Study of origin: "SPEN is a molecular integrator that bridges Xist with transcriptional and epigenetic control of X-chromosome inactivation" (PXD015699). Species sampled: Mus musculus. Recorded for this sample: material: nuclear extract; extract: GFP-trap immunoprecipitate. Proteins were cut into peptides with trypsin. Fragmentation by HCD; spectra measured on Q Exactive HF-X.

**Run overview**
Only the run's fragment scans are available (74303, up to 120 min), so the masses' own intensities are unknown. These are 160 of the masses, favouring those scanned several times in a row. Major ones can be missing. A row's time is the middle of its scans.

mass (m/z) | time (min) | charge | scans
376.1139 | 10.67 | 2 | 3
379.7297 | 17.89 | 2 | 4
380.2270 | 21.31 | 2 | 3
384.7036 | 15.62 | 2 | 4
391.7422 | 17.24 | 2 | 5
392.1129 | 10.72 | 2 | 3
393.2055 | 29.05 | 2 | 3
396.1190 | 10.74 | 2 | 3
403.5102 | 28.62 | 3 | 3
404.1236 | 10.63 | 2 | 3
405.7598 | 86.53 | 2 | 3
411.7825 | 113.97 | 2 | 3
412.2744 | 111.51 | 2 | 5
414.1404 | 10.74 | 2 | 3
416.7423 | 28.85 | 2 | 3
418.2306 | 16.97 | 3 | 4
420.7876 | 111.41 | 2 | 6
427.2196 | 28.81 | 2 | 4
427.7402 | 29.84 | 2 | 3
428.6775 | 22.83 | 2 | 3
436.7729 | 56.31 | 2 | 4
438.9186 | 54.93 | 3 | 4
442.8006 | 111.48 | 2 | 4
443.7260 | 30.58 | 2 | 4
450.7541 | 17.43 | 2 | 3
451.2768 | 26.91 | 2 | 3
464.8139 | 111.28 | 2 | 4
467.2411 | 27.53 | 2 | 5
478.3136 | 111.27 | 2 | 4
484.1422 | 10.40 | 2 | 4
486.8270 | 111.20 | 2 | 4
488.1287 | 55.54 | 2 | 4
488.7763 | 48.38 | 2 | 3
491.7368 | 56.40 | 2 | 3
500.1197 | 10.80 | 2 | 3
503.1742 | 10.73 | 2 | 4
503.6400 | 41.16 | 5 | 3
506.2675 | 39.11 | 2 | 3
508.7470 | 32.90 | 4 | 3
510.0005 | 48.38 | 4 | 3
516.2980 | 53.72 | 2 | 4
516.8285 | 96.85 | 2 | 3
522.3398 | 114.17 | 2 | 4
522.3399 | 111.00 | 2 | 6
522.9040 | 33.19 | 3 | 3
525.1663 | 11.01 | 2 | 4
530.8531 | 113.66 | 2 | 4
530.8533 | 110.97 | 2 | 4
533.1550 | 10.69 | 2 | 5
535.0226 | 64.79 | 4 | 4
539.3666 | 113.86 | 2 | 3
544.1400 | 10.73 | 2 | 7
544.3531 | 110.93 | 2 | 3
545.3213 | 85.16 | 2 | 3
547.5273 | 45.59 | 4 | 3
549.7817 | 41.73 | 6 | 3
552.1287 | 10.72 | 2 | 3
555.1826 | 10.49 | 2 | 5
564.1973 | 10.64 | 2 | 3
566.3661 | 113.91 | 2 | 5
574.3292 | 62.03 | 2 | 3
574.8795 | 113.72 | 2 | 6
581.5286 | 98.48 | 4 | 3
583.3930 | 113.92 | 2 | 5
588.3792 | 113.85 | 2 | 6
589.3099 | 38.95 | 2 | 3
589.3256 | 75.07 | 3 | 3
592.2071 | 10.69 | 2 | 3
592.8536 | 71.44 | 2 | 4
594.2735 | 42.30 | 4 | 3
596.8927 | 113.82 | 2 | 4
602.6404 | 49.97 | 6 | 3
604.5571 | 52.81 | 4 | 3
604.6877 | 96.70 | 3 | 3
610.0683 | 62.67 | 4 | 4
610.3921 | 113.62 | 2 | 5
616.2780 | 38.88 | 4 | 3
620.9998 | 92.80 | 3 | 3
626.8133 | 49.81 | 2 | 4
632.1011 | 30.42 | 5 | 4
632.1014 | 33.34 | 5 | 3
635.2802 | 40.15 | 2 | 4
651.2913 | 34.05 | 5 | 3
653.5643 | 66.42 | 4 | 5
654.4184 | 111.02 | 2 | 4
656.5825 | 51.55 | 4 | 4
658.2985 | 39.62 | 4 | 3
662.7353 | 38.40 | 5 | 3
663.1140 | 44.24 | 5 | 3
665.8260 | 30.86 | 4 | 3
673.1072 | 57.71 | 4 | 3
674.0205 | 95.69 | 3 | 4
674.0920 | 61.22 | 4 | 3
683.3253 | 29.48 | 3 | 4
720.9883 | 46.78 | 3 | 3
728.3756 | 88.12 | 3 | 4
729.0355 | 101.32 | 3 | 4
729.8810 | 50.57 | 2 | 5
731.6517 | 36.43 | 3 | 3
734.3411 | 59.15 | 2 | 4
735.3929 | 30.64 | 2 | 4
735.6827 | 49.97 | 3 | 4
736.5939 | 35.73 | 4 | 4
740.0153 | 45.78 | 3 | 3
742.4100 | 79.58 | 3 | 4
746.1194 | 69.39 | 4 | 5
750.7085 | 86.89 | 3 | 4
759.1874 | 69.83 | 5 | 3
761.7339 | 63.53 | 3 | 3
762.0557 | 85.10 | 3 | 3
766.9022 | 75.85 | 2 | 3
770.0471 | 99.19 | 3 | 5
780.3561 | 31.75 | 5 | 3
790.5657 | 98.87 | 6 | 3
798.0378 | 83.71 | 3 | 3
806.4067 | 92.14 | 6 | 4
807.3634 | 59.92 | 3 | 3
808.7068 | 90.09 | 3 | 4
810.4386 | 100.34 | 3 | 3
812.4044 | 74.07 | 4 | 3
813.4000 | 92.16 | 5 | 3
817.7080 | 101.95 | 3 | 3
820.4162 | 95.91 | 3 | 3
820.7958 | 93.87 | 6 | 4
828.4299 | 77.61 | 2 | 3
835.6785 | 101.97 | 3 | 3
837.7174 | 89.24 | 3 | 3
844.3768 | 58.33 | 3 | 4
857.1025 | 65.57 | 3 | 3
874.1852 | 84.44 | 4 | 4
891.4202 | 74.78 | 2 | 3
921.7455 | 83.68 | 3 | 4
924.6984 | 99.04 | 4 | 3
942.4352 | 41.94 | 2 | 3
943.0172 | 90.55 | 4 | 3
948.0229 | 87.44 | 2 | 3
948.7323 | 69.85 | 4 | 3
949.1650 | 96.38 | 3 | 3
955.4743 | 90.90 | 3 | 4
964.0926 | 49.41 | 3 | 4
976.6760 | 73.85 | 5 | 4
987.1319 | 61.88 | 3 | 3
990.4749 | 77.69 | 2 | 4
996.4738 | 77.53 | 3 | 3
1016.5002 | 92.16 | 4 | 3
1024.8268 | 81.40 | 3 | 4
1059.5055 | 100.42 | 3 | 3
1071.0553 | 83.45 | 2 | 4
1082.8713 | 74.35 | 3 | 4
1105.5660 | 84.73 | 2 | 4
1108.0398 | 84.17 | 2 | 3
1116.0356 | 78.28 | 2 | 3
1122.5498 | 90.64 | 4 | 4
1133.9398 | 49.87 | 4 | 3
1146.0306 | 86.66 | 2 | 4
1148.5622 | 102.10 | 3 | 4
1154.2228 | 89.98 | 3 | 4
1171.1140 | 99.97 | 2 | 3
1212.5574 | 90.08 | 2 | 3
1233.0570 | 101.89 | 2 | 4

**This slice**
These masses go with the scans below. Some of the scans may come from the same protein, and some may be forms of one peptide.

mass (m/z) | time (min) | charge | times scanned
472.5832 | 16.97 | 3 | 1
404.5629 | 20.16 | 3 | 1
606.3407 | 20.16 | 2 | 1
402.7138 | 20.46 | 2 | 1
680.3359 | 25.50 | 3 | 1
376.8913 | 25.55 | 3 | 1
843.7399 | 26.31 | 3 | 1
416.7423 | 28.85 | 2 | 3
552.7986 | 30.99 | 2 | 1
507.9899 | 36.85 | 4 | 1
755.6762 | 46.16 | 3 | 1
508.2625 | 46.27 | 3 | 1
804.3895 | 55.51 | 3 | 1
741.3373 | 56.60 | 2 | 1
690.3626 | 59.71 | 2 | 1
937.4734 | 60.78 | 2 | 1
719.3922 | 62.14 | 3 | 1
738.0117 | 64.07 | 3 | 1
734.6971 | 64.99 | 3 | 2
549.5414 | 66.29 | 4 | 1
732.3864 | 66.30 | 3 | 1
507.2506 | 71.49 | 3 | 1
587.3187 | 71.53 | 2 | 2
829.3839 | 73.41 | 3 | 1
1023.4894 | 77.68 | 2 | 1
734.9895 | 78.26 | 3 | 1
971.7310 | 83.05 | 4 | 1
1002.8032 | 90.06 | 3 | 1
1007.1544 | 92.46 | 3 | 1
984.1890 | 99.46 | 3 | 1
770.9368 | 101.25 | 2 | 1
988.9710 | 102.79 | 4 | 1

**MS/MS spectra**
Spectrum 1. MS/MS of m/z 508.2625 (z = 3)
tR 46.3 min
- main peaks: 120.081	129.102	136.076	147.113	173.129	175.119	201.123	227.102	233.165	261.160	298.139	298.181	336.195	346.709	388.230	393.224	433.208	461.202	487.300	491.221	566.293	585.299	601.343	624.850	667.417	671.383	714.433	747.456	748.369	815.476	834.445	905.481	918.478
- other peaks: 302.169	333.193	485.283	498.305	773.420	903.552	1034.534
Matched peaks: 147.113 [y1 +K], 487.300 [y4 +SPR], 671.383 [y6 +PS], 336.195 [y6^2+], 834.445 [y7 +Y], 905.481 [y8 +A], 1034.534 [y9 +E], 566.293 [y10^2+ +P], 261.160 [b2 +FL], 129.102 [y1-H2O], 233.165 [a2], 227.102 [int PE], 298.139 [int PEA], 461.202 [int PEAY], 120.081 [imm(F)], 136.076 [imm(Y)]
Leading candidate: FLMPEAYPSSPRK
P(correct): 99%

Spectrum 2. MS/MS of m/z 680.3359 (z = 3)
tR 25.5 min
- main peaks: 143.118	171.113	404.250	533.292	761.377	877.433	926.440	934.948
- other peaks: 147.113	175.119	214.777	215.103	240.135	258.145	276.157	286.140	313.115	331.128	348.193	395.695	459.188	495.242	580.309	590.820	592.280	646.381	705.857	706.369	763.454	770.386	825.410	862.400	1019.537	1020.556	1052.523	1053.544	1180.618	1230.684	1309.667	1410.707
Matched peaks: 147.113 [y1 +K], 276.157 [y2 +E], 404.250 [y3 +K], 533.292 [y4 +E], 646.381 [y5 +L], 1052.523 [y8 +ENY], 1180.618 [y9 +K], 590.820 [y9^2+], 1309.667 [y10 +E], 1410.707 [y11 +T], 705.857 [y11^2+], 877.433 [y14^2+ +SQQ], 934.948 [y15^2+ +D], 171.113 [b2 +AV], 286.140 [b3 +D], 761.377 [y12-NH3^2+], 825.410 [y13-NH3^2+], 926.440 [y15-NH3^2+], 143.118 [a2], 258.145 [a3], 215.103 [int VD], 313.115 [int DSQ-H2O], 331.128 [int DSQ]
Leading candidate: AVDSQQTEKENYLEKEK
P(correct): 99%

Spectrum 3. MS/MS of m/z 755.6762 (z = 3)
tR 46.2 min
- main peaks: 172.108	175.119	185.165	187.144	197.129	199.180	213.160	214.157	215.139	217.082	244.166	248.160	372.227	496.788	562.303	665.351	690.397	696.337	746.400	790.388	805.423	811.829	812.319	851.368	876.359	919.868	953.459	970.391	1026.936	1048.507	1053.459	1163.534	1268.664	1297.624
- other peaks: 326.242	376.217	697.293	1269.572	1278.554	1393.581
Matched peaks: 248.160 [y2 +TK], 376.217 [y3 +Q], 562.303 [y4 +W], 690.397 [y5 +K], 805.423 [y6 +D], 1048.507 [y9 +GAD], 1163.534 [y10 +D], 1278.554 [y11 +D], 1393.581 [y12 +D], 697.293 [y12^2+], 811.829 [y14^2+ +ND], 876.359 [y15^2+ +E], 919.868 [y16^2+ +S], 970.391 [y17^2+ +T], 1026.936 [y18^2+ +L], 213.160 [b2 +VL], 326.242 [b3 +L], 185.165 [a2], 187.144 [int LT-CO], 197.129 [int LT-H2O], 215.139 [int LT], 217.082 [int SE]
Leading candidate: VLLTSENDDDDGADDKWQTK
P(correct): 99%

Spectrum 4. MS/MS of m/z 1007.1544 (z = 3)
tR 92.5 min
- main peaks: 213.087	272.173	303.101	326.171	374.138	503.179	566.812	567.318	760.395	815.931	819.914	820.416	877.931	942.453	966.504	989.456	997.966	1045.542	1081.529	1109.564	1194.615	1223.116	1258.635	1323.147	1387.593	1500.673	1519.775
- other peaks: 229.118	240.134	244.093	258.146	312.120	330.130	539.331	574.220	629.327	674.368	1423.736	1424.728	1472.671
Matched peaks: 966.504 [y8], 1081.529 [y9 +D], 1194.615 [y10 +L], 1519.775 [y13 +PDI], 760.395 [y13^2+], 1387.593 [b11], 1500.673 [b12 +I], 326.171 [int IPD]
Leading candidate: ERQQYEGYGFEIPDILDSNTLQTFR
P(correct): 60%
Not ruled out: none of these - 40%

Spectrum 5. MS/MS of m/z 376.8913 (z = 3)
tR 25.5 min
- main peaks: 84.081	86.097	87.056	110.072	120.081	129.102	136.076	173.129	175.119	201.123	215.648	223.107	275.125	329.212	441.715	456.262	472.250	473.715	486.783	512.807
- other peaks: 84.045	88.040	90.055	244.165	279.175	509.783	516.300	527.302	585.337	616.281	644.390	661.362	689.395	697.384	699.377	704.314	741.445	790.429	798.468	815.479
Matched peaks: 175.119 [y1 +R], 215.648 [y3^2+ +VR], 329.212 [y5^2+ +LN], 201.123 [b2 +SL], 472.250 [b4 +RD], 585.337 [b5 +L], 699.377 [b6 +N], 527.302 [y4-NH3], 456.262 [y7-NH3^2+], 512.807 [y8-NH3^2+], 173.129 [a2], 86.097 [imm(L/I)], 87.056 [imm(N)], 88.040 [imm(D)]
Leading candidate: SLRDLNVRR
P(correct): 99%

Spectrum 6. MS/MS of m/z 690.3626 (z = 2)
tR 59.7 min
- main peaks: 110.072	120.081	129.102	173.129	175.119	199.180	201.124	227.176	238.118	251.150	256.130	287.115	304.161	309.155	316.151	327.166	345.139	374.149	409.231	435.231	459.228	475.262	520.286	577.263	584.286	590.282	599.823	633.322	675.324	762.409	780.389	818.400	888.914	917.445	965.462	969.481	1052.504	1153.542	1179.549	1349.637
Matched peaks: 175.119 [y1 +R], 475.262 [y4 +SVN], 590.282 [y5 +D], 818.400 [y7 +EV], 965.462 [y8 +F], 1052.504 [y9 +S], 1153.542 [y10 +T], 227.176 [b2 +LL], 199.180 [a2], 120.081 [imm(F)]
Leading candidate: LLTSFEVDSVNR
P(correct): 99%
Probable second peptide in the scan: TVDFHFLTDER (2+), giving 201.124 [b2], 304.161 [y2], 316.151 [b3], 633.322 [y5], 780.389 [y6], 917.445 [y7], 1179.549 [y9]

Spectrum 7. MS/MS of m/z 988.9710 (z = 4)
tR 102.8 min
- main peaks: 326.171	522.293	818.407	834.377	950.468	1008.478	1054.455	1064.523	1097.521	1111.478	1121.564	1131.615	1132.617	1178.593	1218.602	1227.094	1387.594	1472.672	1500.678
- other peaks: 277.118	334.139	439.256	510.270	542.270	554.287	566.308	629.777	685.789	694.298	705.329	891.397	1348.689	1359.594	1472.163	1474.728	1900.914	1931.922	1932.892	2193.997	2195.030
Matched peaks: 522.293 [y4], 950.468 [y15^2+], 1064.523 [y17^2+ +LD], 1178.593 [y19^2+ +DI], 1227.094 [y20^2+ +P], 818.407 [y20^3+], 542.270 [b4], 705.329 [b5 +Y], 834.377 [b6 +E], 891.397 [b7 +G], 1054.455 [b8 +Y], 1111.478 [b9 +G], 629.777 [b10^2+ +F], 1387.594 [b11 +E], 694.298 [b11^2+], 1500.678 [b12 +I], 1218.602 [y20-NH3^2+], 685.789 [b11-NH3^2+], 1359.594 [a11], 277.118 [int FE], 326.171 [int IPD], 334.139 [int GFE], 439.256 [int IPDI]
Leading candidate: ERQQYEGYGFEIPDILDSNTLQTFREWDFDLK
P(correct): 90%

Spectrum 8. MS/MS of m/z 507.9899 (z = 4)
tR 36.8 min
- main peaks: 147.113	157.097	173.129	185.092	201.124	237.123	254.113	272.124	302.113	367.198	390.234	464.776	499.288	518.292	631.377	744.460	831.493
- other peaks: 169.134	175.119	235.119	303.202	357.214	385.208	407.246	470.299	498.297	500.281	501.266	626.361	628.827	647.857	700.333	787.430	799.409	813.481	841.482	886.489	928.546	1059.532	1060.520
Matched peaks: no ion series assigned
Leading candidate: not identified

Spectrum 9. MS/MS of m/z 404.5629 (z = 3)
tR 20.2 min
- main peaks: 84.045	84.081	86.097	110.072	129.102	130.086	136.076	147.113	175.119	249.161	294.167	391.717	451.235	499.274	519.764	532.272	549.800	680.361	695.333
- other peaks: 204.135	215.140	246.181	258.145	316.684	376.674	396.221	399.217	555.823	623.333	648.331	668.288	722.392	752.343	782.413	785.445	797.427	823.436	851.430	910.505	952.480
Matched peaks: 147.113 [y1 +K], 797.427 [y6], 399.217 [y6^2+], 910.505 [y7 +L], 499.274 [y8^2+ +S], 549.800 [y9^2+ +T], 215.140 [b2 +IT], 129.102 [y1-H2O], 130.086 [y1-NH3], 258.145 [y2-H2O], 294.167 [int HR], 84.045 [imm(E-H2O)], 84.081 [imm(K-NH3)], 86.097 [imm(L/I)], 110.072 [imm(H)]
Leading candidate: ITSLHREVEK
P(correct): 99%

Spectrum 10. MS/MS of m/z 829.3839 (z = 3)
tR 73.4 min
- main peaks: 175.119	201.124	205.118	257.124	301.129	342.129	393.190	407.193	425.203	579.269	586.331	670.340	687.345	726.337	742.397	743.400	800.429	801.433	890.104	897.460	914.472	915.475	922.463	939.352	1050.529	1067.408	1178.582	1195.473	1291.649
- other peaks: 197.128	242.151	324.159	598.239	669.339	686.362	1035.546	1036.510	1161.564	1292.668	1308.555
Matched peaks: 175.119 [y1 +R], 393.190 [y3 +SM], 579.269 [y4 +W], 726.337 [y5 +F], 922.463 [y7 +PV], 1050.529 [y8 +Q], 1178.582 [y9 +Q], 1291.649 [y10 +L], 939.352 [b8], 1067.408 [b9 +Q], 1195.473 [b10 +Q], 598.239 [b10^2+], 1308.555 [b11 +L], 1161.564 [y9-NH3]
Leading candidate: EGHDWENAQQLQQPVFWSMR
P(correct): 99%
Probable second peptide in the scan: YHSVSLLNPPETLSV (2+), giving 205.118 [y2], 301.129 [b2], 687.345 [b6], 742.397 [y7], 800.429 [b7], 914.472 [b8]

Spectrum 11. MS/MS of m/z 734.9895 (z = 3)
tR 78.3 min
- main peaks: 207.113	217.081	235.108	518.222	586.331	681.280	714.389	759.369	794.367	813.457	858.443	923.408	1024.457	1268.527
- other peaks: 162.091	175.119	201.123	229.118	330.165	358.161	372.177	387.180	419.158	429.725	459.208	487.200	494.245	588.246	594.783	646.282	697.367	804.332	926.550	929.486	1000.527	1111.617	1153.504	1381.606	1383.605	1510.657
Matched peaks: 387.180 [y3 +CHK], 518.222 [y4 +M], 681.280 [y5 +Y], 794.367 [y6 +L], 923.408 [y7 +E], 1024.457 [y8 +T], 1153.504 [y9 +E], 1268.527 [y10 +D], 1381.606 [y11 +L], 1510.657 [y12 +E], 235.108 [b2 +SF], 804.332 [b7-H2O], 207.113 [a2], 201.123 [int DL-CO], 217.081 [int TD], 229.118 [int DL], 330.165 [int TDL], 358.161 [int DLE], 372.177 [int LEE], 459.208 [int TDLE], 487.200 [int DLEE]
Leading candidate: SFTDLEELDETELYMCHK
P(correct): 99%

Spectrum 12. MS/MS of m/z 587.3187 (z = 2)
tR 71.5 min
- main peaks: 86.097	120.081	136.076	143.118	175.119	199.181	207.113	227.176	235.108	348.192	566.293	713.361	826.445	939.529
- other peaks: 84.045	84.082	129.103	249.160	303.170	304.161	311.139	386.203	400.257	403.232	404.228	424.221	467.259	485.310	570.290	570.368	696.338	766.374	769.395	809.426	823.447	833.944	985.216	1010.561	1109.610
Matched peaks: 175.119 [y1 +R], 304.161 [y2 +E], 403.232 [y3 +V], 566.293 [y4 +Y], 713.361 [y5 +F], 826.445 [y6 +L], 939.529 [y7 +I], 235.108 [b2 +AY], 348.192 [b3 +I], 386.203 [y3-NH3], 696.338 [y5-NH3], 809.426 [y6-NH3], 207.113 [a2], 199.181 [int IL-CO], 227.176 [int IL], 311.139 [int FY], 424.221 [int LFY], 84.045 [imm(E-H2O)], 86.097 [imm(L/I)], 120.081 [imm(F)], 136.076 [imm(Y)]
Leading candidate: AYILFYVER
P(correct): 99%
Probable second peptide in the scan: AVEAAQLAEDLKVQLEHVQTR (4+), giving 404.228 [y3], 570.290 [b6], 769.395 [y6], 1109.610 [y9]

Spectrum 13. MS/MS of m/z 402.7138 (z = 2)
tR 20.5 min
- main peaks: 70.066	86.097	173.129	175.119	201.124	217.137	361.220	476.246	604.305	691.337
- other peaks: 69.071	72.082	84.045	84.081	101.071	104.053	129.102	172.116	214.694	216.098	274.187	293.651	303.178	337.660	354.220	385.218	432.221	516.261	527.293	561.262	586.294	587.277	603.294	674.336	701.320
Matched peaks: 175.119 [y1 +R], 274.187 [y2 +V], 361.220 [y3 +S], 476.246 [y4 +D], 604.305 [y5 +Q], 691.337 [y6 +S], 201.124 [b2 +IS], 586.294 [y5-H2O], 587.277 [y5-NH3], 293.651 [y5-H2O^2+], 337.660 [y6-NH3^2+], 173.129 [a2], 216.098 [int SQ], 72.082 [imm(V)], 84.045 [imm(Q-NH3)], 86.097 [imm(L/I)], 101.071 [imm(Q)]
Leading candidate: ISQDSVR
P(correct): 99%

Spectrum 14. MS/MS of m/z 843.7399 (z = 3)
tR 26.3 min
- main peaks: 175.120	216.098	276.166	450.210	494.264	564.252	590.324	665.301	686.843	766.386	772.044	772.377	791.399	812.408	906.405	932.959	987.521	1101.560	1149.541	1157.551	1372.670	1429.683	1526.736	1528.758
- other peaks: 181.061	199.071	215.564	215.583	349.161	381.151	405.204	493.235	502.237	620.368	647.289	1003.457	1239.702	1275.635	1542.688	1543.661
Matched peaks: 175.120 [y1 +R], 276.166 [y2 +T], 405.204 [y3 +E], 590.324 [y5 +GK], 791.399 [y7 +SN], 987.521 [y9 +PV], 494.264 [y9^2+], 1101.560 [y10 +N], 1275.635 [y12 +SS], 1372.670 [y13 +P], 686.843 [y13^2+], 1526.736 [y15 +PG], 812.408 [y16^2+ +P], 932.959 [y19^2+ +PSG], 772.044 [y23^3+], 216.098 [b2 +SQ], 564.252 [b5 +PNH], 665.301 [b6 +T], 906.405 [b9 +PSG], 1003.457 [b10 +P], 502.237 [b10^2+], 1542.688 [b16], 199.071 [b2-NH3], 647.289 [b6-H2O], 349.161 [int PNH], 450.210 [int PNHT], 772.377 [y23^3+ iso1]
Leading candidate: SQPNHTPSGPPGPSSNPVSNGKETR
P(correct): 99%

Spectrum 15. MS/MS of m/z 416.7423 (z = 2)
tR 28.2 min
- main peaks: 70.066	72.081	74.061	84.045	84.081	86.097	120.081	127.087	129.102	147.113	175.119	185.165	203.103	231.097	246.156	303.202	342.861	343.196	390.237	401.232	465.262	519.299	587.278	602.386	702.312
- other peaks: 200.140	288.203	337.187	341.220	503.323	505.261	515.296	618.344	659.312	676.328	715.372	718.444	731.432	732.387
Matched peaks: 147.113 [y1 +K], 303.202 [y3 +GV], 390.237 [y4 +S], 503.323 [y5 +I], 602.386 [y6 +V], 731.432 [y7 +E], 231.097 [b2 +TE], 129.102 [y1-H2O], 74.061 [a1], 203.103 [a2], 72.081 [imm(V)], 84.045 [imm(E-H2O)], 84.081 [imm(K-NH3)], 86.097 [imm(L/I)]
Leading candidate: TEVISGVK
P(correct): 99%

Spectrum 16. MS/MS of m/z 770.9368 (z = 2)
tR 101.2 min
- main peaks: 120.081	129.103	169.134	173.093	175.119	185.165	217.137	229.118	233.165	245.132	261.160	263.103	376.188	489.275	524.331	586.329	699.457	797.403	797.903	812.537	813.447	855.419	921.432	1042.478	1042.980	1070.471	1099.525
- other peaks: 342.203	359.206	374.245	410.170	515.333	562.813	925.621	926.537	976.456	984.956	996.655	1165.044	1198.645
Matched peaks: 175.119 [y1 +R], 515.333 [y5], 699.457 [y7 +LA], 812.537 [y8 +L], 925.621 [y9 +L], 996.655 [y10 +A], 173.093 [b2 +TA]
Leading candidate: TAADDAALLLAGLGLR
P(correct): 90%

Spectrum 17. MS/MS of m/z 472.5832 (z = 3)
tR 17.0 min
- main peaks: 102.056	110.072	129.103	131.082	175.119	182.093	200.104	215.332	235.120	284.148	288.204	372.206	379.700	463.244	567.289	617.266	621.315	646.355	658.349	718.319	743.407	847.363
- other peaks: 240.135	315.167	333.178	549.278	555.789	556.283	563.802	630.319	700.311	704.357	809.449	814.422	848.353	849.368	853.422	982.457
Matched peaks: 175.119 [y1 +R], 658.349 [y6], 630.319 [y11^2+], 379.700 [b6^2+], 563.802 [b10^2+], 621.315 [b11^2+ +D], 463.244 [y8-H2O^2+], 102.056 [imm(E)]
Leading candidate: RSQTERPVTADR
P(correct): 90%

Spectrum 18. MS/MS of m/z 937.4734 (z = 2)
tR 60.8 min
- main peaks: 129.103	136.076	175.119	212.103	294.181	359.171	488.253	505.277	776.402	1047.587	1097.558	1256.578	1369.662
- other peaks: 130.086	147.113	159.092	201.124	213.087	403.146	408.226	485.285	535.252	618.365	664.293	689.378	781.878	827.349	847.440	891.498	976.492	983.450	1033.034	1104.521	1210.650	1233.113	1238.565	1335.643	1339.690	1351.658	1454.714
Matched peaks: 147.113 [y1 +K], 294.181 [y2 +F], 408.226 [y3 +N], 505.277 [y4 +P], 618.365 [y5 +I], 891.498 [y8 +SSV], 1047.587 [y10 +GV], 1210.650 [y11 +Y], 1339.690 [y12 +E], 1454.714 [y13 +D], 535.252 [b4], 664.293 [b5 +E], 827.349 [b6 +Y], 983.450 [b8 +GV], 1256.578 [b11 +SSV], 1369.662 [b12 +I], 129.103 [y1-H2O], 130.086 [y1-NH3], 488.253 [y4-NH3], 1238.565 [b11-H2O], 1351.658 [b12-H2O], 781.878 [b14-H2O^2+], 212.103 [int PN], 359.171 [int PNF], 136.076 [imm(Y)]
Leading candidate: KYQDEYGVSSVIPNFK
P(correct): 99%

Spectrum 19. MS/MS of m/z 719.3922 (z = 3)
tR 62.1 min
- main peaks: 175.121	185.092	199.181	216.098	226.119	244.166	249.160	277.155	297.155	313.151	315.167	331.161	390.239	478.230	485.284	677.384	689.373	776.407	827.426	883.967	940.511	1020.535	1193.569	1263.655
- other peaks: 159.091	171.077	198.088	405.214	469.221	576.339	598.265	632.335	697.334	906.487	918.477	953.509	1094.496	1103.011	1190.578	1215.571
Matched peaks: 576.339 [y6], 677.384 [y7 +T], 906.487 [y9 +TQ], 1020.535 [y10 +N], 1263.655 [y12 +DK], 632.335 [y12^2+], 827.426 [y16^2+], 883.967 [y17^2+ +I], 940.511 [y18^2+ +I], 277.155 [b2 +IY], 390.239 [b3 +I], 249.160 [a2], 198.088 [int NT-H2O], 216.098 [int NT], 313.151 [int TQT-H2O], 331.161 [int TQT], 405.214 [int IGSF]
Leading candidate: IYIIGSFVDKNTQTGTSLAK
P(correct): 90%

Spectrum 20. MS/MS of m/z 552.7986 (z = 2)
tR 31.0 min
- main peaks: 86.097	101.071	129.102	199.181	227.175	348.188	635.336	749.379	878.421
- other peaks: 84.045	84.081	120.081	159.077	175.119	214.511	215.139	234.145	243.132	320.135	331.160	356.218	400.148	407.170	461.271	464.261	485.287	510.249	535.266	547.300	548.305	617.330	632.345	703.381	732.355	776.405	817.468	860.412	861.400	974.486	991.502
Matched peaks: 234.145 [y2 +SK], 348.188 [y3 +N], 461.271 [y4 +L], 548.305 [y5 +S], 635.336 [y6 +S], 749.379 [y7 +N], 878.421 [y8 +E], 991.502 [y9 +L], 227.175 [b2 +LL], 356.218 [b3 +E], 129.102 [y1-H2O], 331.160 [y3-NH3], 617.330 [y6-H2O], 732.355 [y7-NH3], 860.412 [y8-H2O], 861.400 [y8-NH3], 974.486 [y9-NH3], 199.181 [a2], 215.139 [int LE-CO], 243.132 [int LE], 84.045 [imm(E-H2O)], 84.081 [imm(K-NH3)], 86.097 [imm(L/I)]
Leading candidate: LLENSSLNSK
P(correct): 99%

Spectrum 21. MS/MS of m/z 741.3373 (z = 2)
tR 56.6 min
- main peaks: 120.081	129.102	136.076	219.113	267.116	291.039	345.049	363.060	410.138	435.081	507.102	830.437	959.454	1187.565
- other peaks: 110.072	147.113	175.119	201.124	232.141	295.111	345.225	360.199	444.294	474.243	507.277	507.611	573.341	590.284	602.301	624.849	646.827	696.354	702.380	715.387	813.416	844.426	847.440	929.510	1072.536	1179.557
Matched peaks: 175.119 [y1 +R], 232.141 [y2 +G], 360.199 [y3 +Q], 474.243 [y4 +N], 602.301 [y5 +Q], 715.387 [y6 +L], 844.426 [y7 +E], 959.454 [y8 +D], 1072.536 [y9 +L], 1187.565 [y10 +D], 295.111 [b2 +YM], 410.138 [b3 +D], 267.116 [a2], 136.076 [imm(Y)]
Leading candidate: YMDLDELQNQGR
P(correct): 99%
Probable second peptide in the scan: FAGAHLGPEGQNLVQEEVVAR (3+), giving 219.113 [b2], 345.225 [y3], 444.294 [y4], 702.380 [y6], 830.437 [y7], 929.510 [y8], 1179.557 [b12]

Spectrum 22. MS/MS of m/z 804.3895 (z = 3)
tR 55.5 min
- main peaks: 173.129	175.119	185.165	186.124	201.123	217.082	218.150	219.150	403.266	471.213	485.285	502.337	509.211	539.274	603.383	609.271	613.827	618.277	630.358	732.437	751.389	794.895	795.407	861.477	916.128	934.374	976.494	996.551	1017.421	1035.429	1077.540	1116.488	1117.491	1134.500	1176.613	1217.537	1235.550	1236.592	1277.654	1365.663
Matched peaks: 218.150 [y2 +AK], 403.266 [y4 +GK], 502.337 [y5 +V], 603.383 [y6 +T], 861.477 [y8 +EE], 976.494 [y9 +D], 1077.540 [y10 +T], 539.274 [y10^2+], 1176.613 [y11 +V], 1277.654 [y12 +T], 471.213 [b3 +WFH], 618.277 [b4 +F], 934.374 [b7 +NDS], 1035.429 [b8 +T], 1134.500 [b9 +V], 1235.550 [b10 +T], 201.123 [y2-NH3], 1017.421 [b8-H2O], 509.211 [b8-H2O^2+], 1116.488 [b9-H2O], 1217.537 [b10-H2O], 609.271 [b10-H2O^2+], 186.124 [int GK], 217.082 [int TD], 1117.491 [b9-H2O iso1]
Leading candidate: WFHFNDSTVTVTDEETVGKAK
P(correct): 99%

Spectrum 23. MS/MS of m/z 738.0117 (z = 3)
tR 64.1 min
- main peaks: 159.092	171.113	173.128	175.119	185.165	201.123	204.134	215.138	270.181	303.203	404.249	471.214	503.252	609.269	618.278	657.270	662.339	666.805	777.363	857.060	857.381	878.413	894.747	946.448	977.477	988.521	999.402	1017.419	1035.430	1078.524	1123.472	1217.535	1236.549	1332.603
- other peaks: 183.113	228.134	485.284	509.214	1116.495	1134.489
Compared with scan 22, this peptide measures about 199.13 Da lighter. Recurring here: that scan's b3, b4, b8 and b9. Shifted by that mass: that scan's y4 to 204.134 (y2 here), y5 to 303.203 (y3 here), y6 to 404.249 (y4 here), y8 to 662.339 (y6 here), y9 to 777.363 (y7 here).
Matched peaks: 204.134 [y2 +GK], 303.203 [y3 +V], 404.249 [y4 +T], 662.339 [y6 +EE], 777.363 [y7 +D], 878.413 [y8 +T], 977.477 [y9 +V], 1078.524 [y10 +T], 471.214 [b3 +WFH], 618.278 [b4 +F], 1035.430 [b8], 1134.489 [b9 +V], 1017.419 [b8-H2O], 509.214 [b8-H2O^2+], 1116.495 [b9-H2O], 1217.535 [b10-H2O], 609.269 [b10-H2O^2+], 173.128 [int TV-CO], 183.113 [int TV-H2O], 201.123 [int TV], 159.092 [imm(W)]
Leading candidate: WFHFNDSTVTVTDEETVGK
P(correct): 99%

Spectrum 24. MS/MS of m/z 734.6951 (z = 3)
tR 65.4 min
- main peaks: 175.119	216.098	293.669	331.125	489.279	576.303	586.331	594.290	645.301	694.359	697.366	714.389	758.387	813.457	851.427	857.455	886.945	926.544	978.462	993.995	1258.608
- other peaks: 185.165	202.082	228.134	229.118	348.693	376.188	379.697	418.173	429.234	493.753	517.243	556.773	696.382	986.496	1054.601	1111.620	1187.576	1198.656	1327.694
Matched peaks: 175.119 [y1 +R], 576.303 [y5], 694.359 [y14^2+], 758.387 [y15^2+ +Q], 851.427 [y16^2+ +W], 886.945 [y17^2+ +A], 993.995 [y19^2+ +DV], 216.098 [b2 +SQ], 331.125 [b3 +D]
Leading candidate: SQDVAWQPLSLAGSADGMGRR
P(correct): 90%

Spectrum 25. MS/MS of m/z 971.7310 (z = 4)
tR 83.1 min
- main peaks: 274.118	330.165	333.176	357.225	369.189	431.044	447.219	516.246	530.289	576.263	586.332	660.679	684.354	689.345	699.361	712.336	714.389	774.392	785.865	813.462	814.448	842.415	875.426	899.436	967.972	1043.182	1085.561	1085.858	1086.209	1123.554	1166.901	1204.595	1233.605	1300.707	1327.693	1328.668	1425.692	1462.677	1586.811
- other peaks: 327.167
Matched peaks: 333.176 [y3 +GEK], 447.219 [y4 +N], 576.263 [y5 +E], 689.345 [y6 +I], 530.289 [y9^2+ +RTL], 1085.858 [y27^3+], 1123.554 [y28^3+ +L], 274.118 [b2 +WS], 516.246 [b4 +LE], 712.336 [b11^2+], 785.865 [b12^2+ +F], 842.415 [b13^2+ +L], 369.189 [b3-H2O], 330.165 [int SLE]
Leading candidate: WSLELEDQERHFLQQATQVNAWDRTLIENGEK
P(correct): 90%

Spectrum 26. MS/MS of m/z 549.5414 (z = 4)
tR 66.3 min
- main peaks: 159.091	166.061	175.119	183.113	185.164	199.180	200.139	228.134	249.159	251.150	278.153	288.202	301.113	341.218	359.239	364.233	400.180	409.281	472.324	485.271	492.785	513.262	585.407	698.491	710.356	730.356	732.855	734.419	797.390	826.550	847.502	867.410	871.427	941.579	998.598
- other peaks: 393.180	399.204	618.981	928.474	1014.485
Matched peaks: 278.153 [y2 +MK], 393.180 [y3 +D], 730.356 [y6 +SHL], 867.410 [y7 +H], 1014.485 [y8 +F], 871.427 [y14^2+], 618.981 [y15^3+ +I], 228.134 [b2 +LN], 341.218 [b3 +L], 200.139 [a2], 485.271 [int DKLQ], 159.091 [imm(W)]
Leading candidate: LNLIGDKLQWFHSHLDMK
P(correct): 90%

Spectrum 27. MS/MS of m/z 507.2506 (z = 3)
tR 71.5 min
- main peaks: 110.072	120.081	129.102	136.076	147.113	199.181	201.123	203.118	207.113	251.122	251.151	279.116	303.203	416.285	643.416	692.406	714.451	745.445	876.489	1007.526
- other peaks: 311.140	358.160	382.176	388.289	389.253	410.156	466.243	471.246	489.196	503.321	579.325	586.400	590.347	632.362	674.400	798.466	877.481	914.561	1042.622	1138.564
Matched peaks: 147.113 [y1 +K], 388.289 [y3 +IK], 503.321 [y4 +D], 632.362 [y5 +E], 745.445 [y6 +L], 876.489 [y7 +M], 1007.526 [y8 +M], 1138.564 [y9 +M], 382.176 [b3 +AYF], 129.102 [y1-H2O], 207.113 [a2], 251.122 [int FM-CO], 279.116 [int FM], 311.140 [int YF], 358.160 [int LED], 410.156 [int FMM], 471.246 [int LEDI], 120.081 [imm(F)], 136.076 [imm(Y)]
Leading candidate: AYFMMMLEDIKK
P(correct): 99%
Probable second peptide in the scan: LLIHQSLAGGIIGVK (3+), giving 303.203 [y3], 416.285 [y4], 643.416 [y7], 692.406 [b6], 714.451 [y8], 914.561 [y10], 1042.622 [y11]

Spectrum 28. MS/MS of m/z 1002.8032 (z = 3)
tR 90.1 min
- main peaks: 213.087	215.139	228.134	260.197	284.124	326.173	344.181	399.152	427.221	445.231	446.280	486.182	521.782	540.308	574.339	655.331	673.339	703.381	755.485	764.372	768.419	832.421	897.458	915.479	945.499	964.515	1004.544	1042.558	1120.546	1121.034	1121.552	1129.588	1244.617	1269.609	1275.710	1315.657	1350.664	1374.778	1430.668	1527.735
Matched peaks: 260.197 [y2 +LK], 446.280 [y3 +W], 574.339 [y4 +Q], 703.381 [y5 +E], 832.421 [y6 +E], 945.499 [y7 +L], 1042.558 [y8 +P], 521.782 [y8^2+], 1129.588 [y9 +S], 1244.617 [y10 +D], 1315.657 [y11 +A], 1430.668 [y12 +D], 1527.735 [y13 +P], 764.372 [y13^2+], 215.139 [b2 +TL], 344.181 [b3 +E], 445.231 [b4 +T], 673.339 [b6 +LD], 915.479 [b8 +LE], 326.173 [b3-H2O], 427.221 [b4-H2O], 540.308 [b5-H2O], 655.331 [b6-H2O], 768.419 [b7-H2O], 897.458 [b8-H2O], 213.087 [int PD], 284.124 [int PDA], 399.152 [int PDAD], 486.182 [int PDADS]
Leading candidate: TLETLDLETSDSSSPDADSPLEEQWLK
P(correct): 99%

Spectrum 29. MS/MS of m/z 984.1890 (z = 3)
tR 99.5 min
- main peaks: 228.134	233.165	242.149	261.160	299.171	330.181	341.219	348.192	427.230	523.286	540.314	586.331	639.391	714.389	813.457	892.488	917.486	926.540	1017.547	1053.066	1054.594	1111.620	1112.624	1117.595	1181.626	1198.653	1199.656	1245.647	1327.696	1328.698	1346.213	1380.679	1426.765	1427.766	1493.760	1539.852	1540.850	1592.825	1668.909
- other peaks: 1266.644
Matched peaks: 892.488 [y7], 1266.644 [y11], 1380.679 [y12 +N], 1493.760 [y13 +L], 1592.825 [y14 +V], 1017.547 [y18^2+], 1053.066 [y19^2+ +A], 1245.647 [y22^2+ +EQQ], 261.160 [b2 +LF], 348.192 [b3 +S], 1117.595 [b10], 330.181 [b3-H2O], 233.165 [a2], 341.219 [int LQV]
Leading candidate: LFSLEQQASILQVLNTASDKELEAFR
P(correct): 90%

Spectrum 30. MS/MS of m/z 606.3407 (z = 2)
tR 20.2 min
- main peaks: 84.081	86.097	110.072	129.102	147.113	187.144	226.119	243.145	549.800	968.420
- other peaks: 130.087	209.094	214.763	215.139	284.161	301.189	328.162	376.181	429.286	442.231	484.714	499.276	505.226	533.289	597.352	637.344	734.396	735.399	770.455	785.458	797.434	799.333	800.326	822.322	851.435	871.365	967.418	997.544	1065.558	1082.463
The same neutral mass as scan 9, at another charge and at about the same time. Shared peaks include scan 9's b2, y1, y6, y8^2+ and y9^2+.
Matched peaks: 147.113 [y1 +K], 797.434 [y6], 997.544 [y8 +SL], 499.276 [y8^2+], 549.800 [y9^2+ +T], 215.139 [b2 +IT], 533.289 [b9^2+], 129.102 [y1-H2O], 130.087 [y1-NH3], 284.161 [b3-H2O], 187.144 [a2], 84.081 [imm(K-NH3)], 86.097 [imm(L/I)], 110.072 [imm(H)]
Leading candidate: ITSLHREVEK
P(correct): 90%

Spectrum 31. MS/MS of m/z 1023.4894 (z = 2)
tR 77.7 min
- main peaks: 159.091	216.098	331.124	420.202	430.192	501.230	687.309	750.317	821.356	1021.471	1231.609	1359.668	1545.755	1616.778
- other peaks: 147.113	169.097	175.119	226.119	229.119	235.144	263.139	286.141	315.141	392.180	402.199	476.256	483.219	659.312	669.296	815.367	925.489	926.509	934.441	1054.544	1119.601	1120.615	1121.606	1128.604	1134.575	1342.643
Relative to scan 24, the neutral mass is about 156.10 Da lighter. Recurring here: scan 24's b2, b3 and y1. Moved by the same mass: that scan's y5 to 420.202 (y4 here).
Matched peaks: 175.119 [y1 +R], 420.202 [y4 +GMG], 750.317 [y8], 821.356 [y9 +A], 934.441 [y10 +L], 1021.471 [y11 +S], 1231.609 [y13 +PL], 1359.668 [y14 +Q], 1545.755 [y15 +W], 1616.778 [y16 +A], 216.098 [b2 +SQ], 331.124 [b3 +D], 430.192 [b4 +V], 501.230 [b5 +A], 687.309 [b6 +W], 815.367 [b7 +Q], 1342.643 [y14-NH3], 483.219 [b5-H2O], 669.296 [b6-H2O], 402.199 [a4], 659.312 [a6], 226.119 [int QP], 286.141 [int DVA], 159.091 [imm(W)]
Leading candidate: SQDVAWQPLSLAGSADGMGR
P(correct): 99%

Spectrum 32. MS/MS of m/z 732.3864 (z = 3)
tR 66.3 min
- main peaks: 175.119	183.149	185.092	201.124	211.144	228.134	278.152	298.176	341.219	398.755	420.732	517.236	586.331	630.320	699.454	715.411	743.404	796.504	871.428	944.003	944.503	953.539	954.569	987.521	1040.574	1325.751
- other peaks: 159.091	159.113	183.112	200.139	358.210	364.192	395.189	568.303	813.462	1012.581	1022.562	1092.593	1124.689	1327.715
Same neutral mass as scan 26, at another charge and at about the same time. The peaks in common include that scan's b2, b3, y2 and y14^2+.
Matched peaks: 278.152 [y2 +MK], 871.428 [y14^2+], 228.134 [b2 +LN], 341.219 [b3 +L], 200.139 [a2], 159.091 [imm(W)]
Leading candidate: LNLIGDKLQWFHSHLDMK
P(correct): 60%
Not ruled out: none of these - 40%
Probable second peptide in the scan: SSRGELIPISPSTEFGGSGIGTPPSVLKR (4+), giving 175.119 [y1], 517.236 [b5], 630.320 [b6], 699.454 [y6], 743.404 [b7], 796.504 [y7], 953.539 [b9], 954.569 [y9], 1040.574 [b10], 1325.751 [y14]

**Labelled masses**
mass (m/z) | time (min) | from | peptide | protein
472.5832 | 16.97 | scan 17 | RSQTERPVTADR | Sipa1l1
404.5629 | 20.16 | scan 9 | ITSLHREVEK | Nup62
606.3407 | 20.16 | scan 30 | ITSLHREVEK | Nup62
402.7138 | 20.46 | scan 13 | ISQDSVR | Rnf138
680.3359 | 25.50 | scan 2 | AVDSQQTEKENYLEKEK | Sgo2a
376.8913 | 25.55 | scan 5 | SLRDLNVRR | Lrch4
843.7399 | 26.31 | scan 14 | SQPNHTPSGPPGPSSNPVSNGKETR | Nabp2
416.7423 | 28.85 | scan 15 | TEVISGVK | Sgo2a
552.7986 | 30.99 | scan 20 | LLENSSLNSK | Usp3
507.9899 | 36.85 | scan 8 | unassigned | -
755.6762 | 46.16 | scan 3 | VLLTSENDDDDGADDKWQTK | Sgo2a
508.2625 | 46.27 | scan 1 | FLMPEAYPSSPRK | Sipa1l1
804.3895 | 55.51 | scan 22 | WFHFNDSTVTVTDEETVGKAK | Usp3
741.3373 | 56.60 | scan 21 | YMDLDELQNQGR | Usp54
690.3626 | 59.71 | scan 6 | LLTSFEVDSVNR | Usp54
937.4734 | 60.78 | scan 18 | KYQDEYGVSSVIPNFK | Rnf138
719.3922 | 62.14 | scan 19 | IYIIGSFVDKNTQTGTSLAK | Trmt10c
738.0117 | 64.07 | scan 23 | WFHFNDSTVTVTDEETVGK | Usp3
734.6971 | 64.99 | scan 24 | SQDVAWQPLSLAGSADGMGRR | Usp54
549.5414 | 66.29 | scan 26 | LNLIGDKLQWFHSHLDMK | Tma16
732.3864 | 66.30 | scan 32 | LNLIGDKLQWFHSHLDMK (uncertain) | Tma16, if the peptide is right
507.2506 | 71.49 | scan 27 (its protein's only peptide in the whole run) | AYFMMMLEDIKK | Acer2 (rests on one peptide)
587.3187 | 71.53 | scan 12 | AYILFYVER | Usp3
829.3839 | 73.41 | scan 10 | EGHDWENAQQLQQPVFWSMR | Rhox1
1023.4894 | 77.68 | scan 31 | SQDVAWQPLSLAGSADGMGR | Usp54
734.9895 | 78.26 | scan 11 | SFTDLEELDETELYMCHK | Usp3
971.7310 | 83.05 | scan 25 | WSLELEDQERHFLQQATQVNAWDRTLIENGEK | Nup62
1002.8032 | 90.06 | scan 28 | TLETLDLETSDSSSPDADSPLEEQWLK | Dnmt3l
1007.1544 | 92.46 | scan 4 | ERQQYEGYGFEIPDILDSNTLQTFR (uncertain) | Tma16, if the peptide is right
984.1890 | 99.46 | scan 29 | LFSLEQQASILQVLNTASDKELEAFR | Tefm
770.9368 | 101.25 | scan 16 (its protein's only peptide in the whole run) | TAADDAALLLAGLGLR | Wtip (rests on one peptide)
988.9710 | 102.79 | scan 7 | ERQQYEGYGFEIPDILDSNTLQTFREWDFDLK | Tma16

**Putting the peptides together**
- Scans 1 and 17: 2 peptides of Signal-induced proliferation-associated 1-like protein 1 (Sipa1l1, Q8C0T5). These scans cover residues 6-17 and 153-165 of its 1782 residues.
- Scans 2, 3 and 15: 3 peptides of Shugoshin 2A (Sgo2a, Q7TSY8). These scans cover residues 156-175, 698-705 and 1005-1021 of its 1164 residues.
- Scans 6, 21, 24 and 31: 4 peptides of Ubiquitin carboxyl-terminal hydrolase 54 (Usp54, Q8BL06). These scans cover residues 720-731, 901-912 and 1289-1309 of its 1588 residues.
- Scans 7 and 26: 2 peptides of Translation machinery-associated protein 16 (Tma16, Q9CR02). These scans cover residues 48-65 and 120-151 of its 221 residues. Scans 4 and 32 may belong here too.
- Scans 9, 25 and 30: 2 peptides of Nuclear pore glycoprotein p62 (Nup62, Q63850). These scans cover residues 344-385 of its 526 residues.
- Scans 11, 12, 20, 22 and 23: 5 peptides of Ubiquitin carboxyl-terminal hydrolase 3 (Usp3, Q91W36). These scans cover residues 136-145, 370-387 and 482-511 of its 520 residues.
- Scans 13 and 18: 2 peptides of E3 ubiquitin-protein ligase RNF138 (Rnf138, Q9CQE0). These scans cover residues 107-129 of its 245 residues.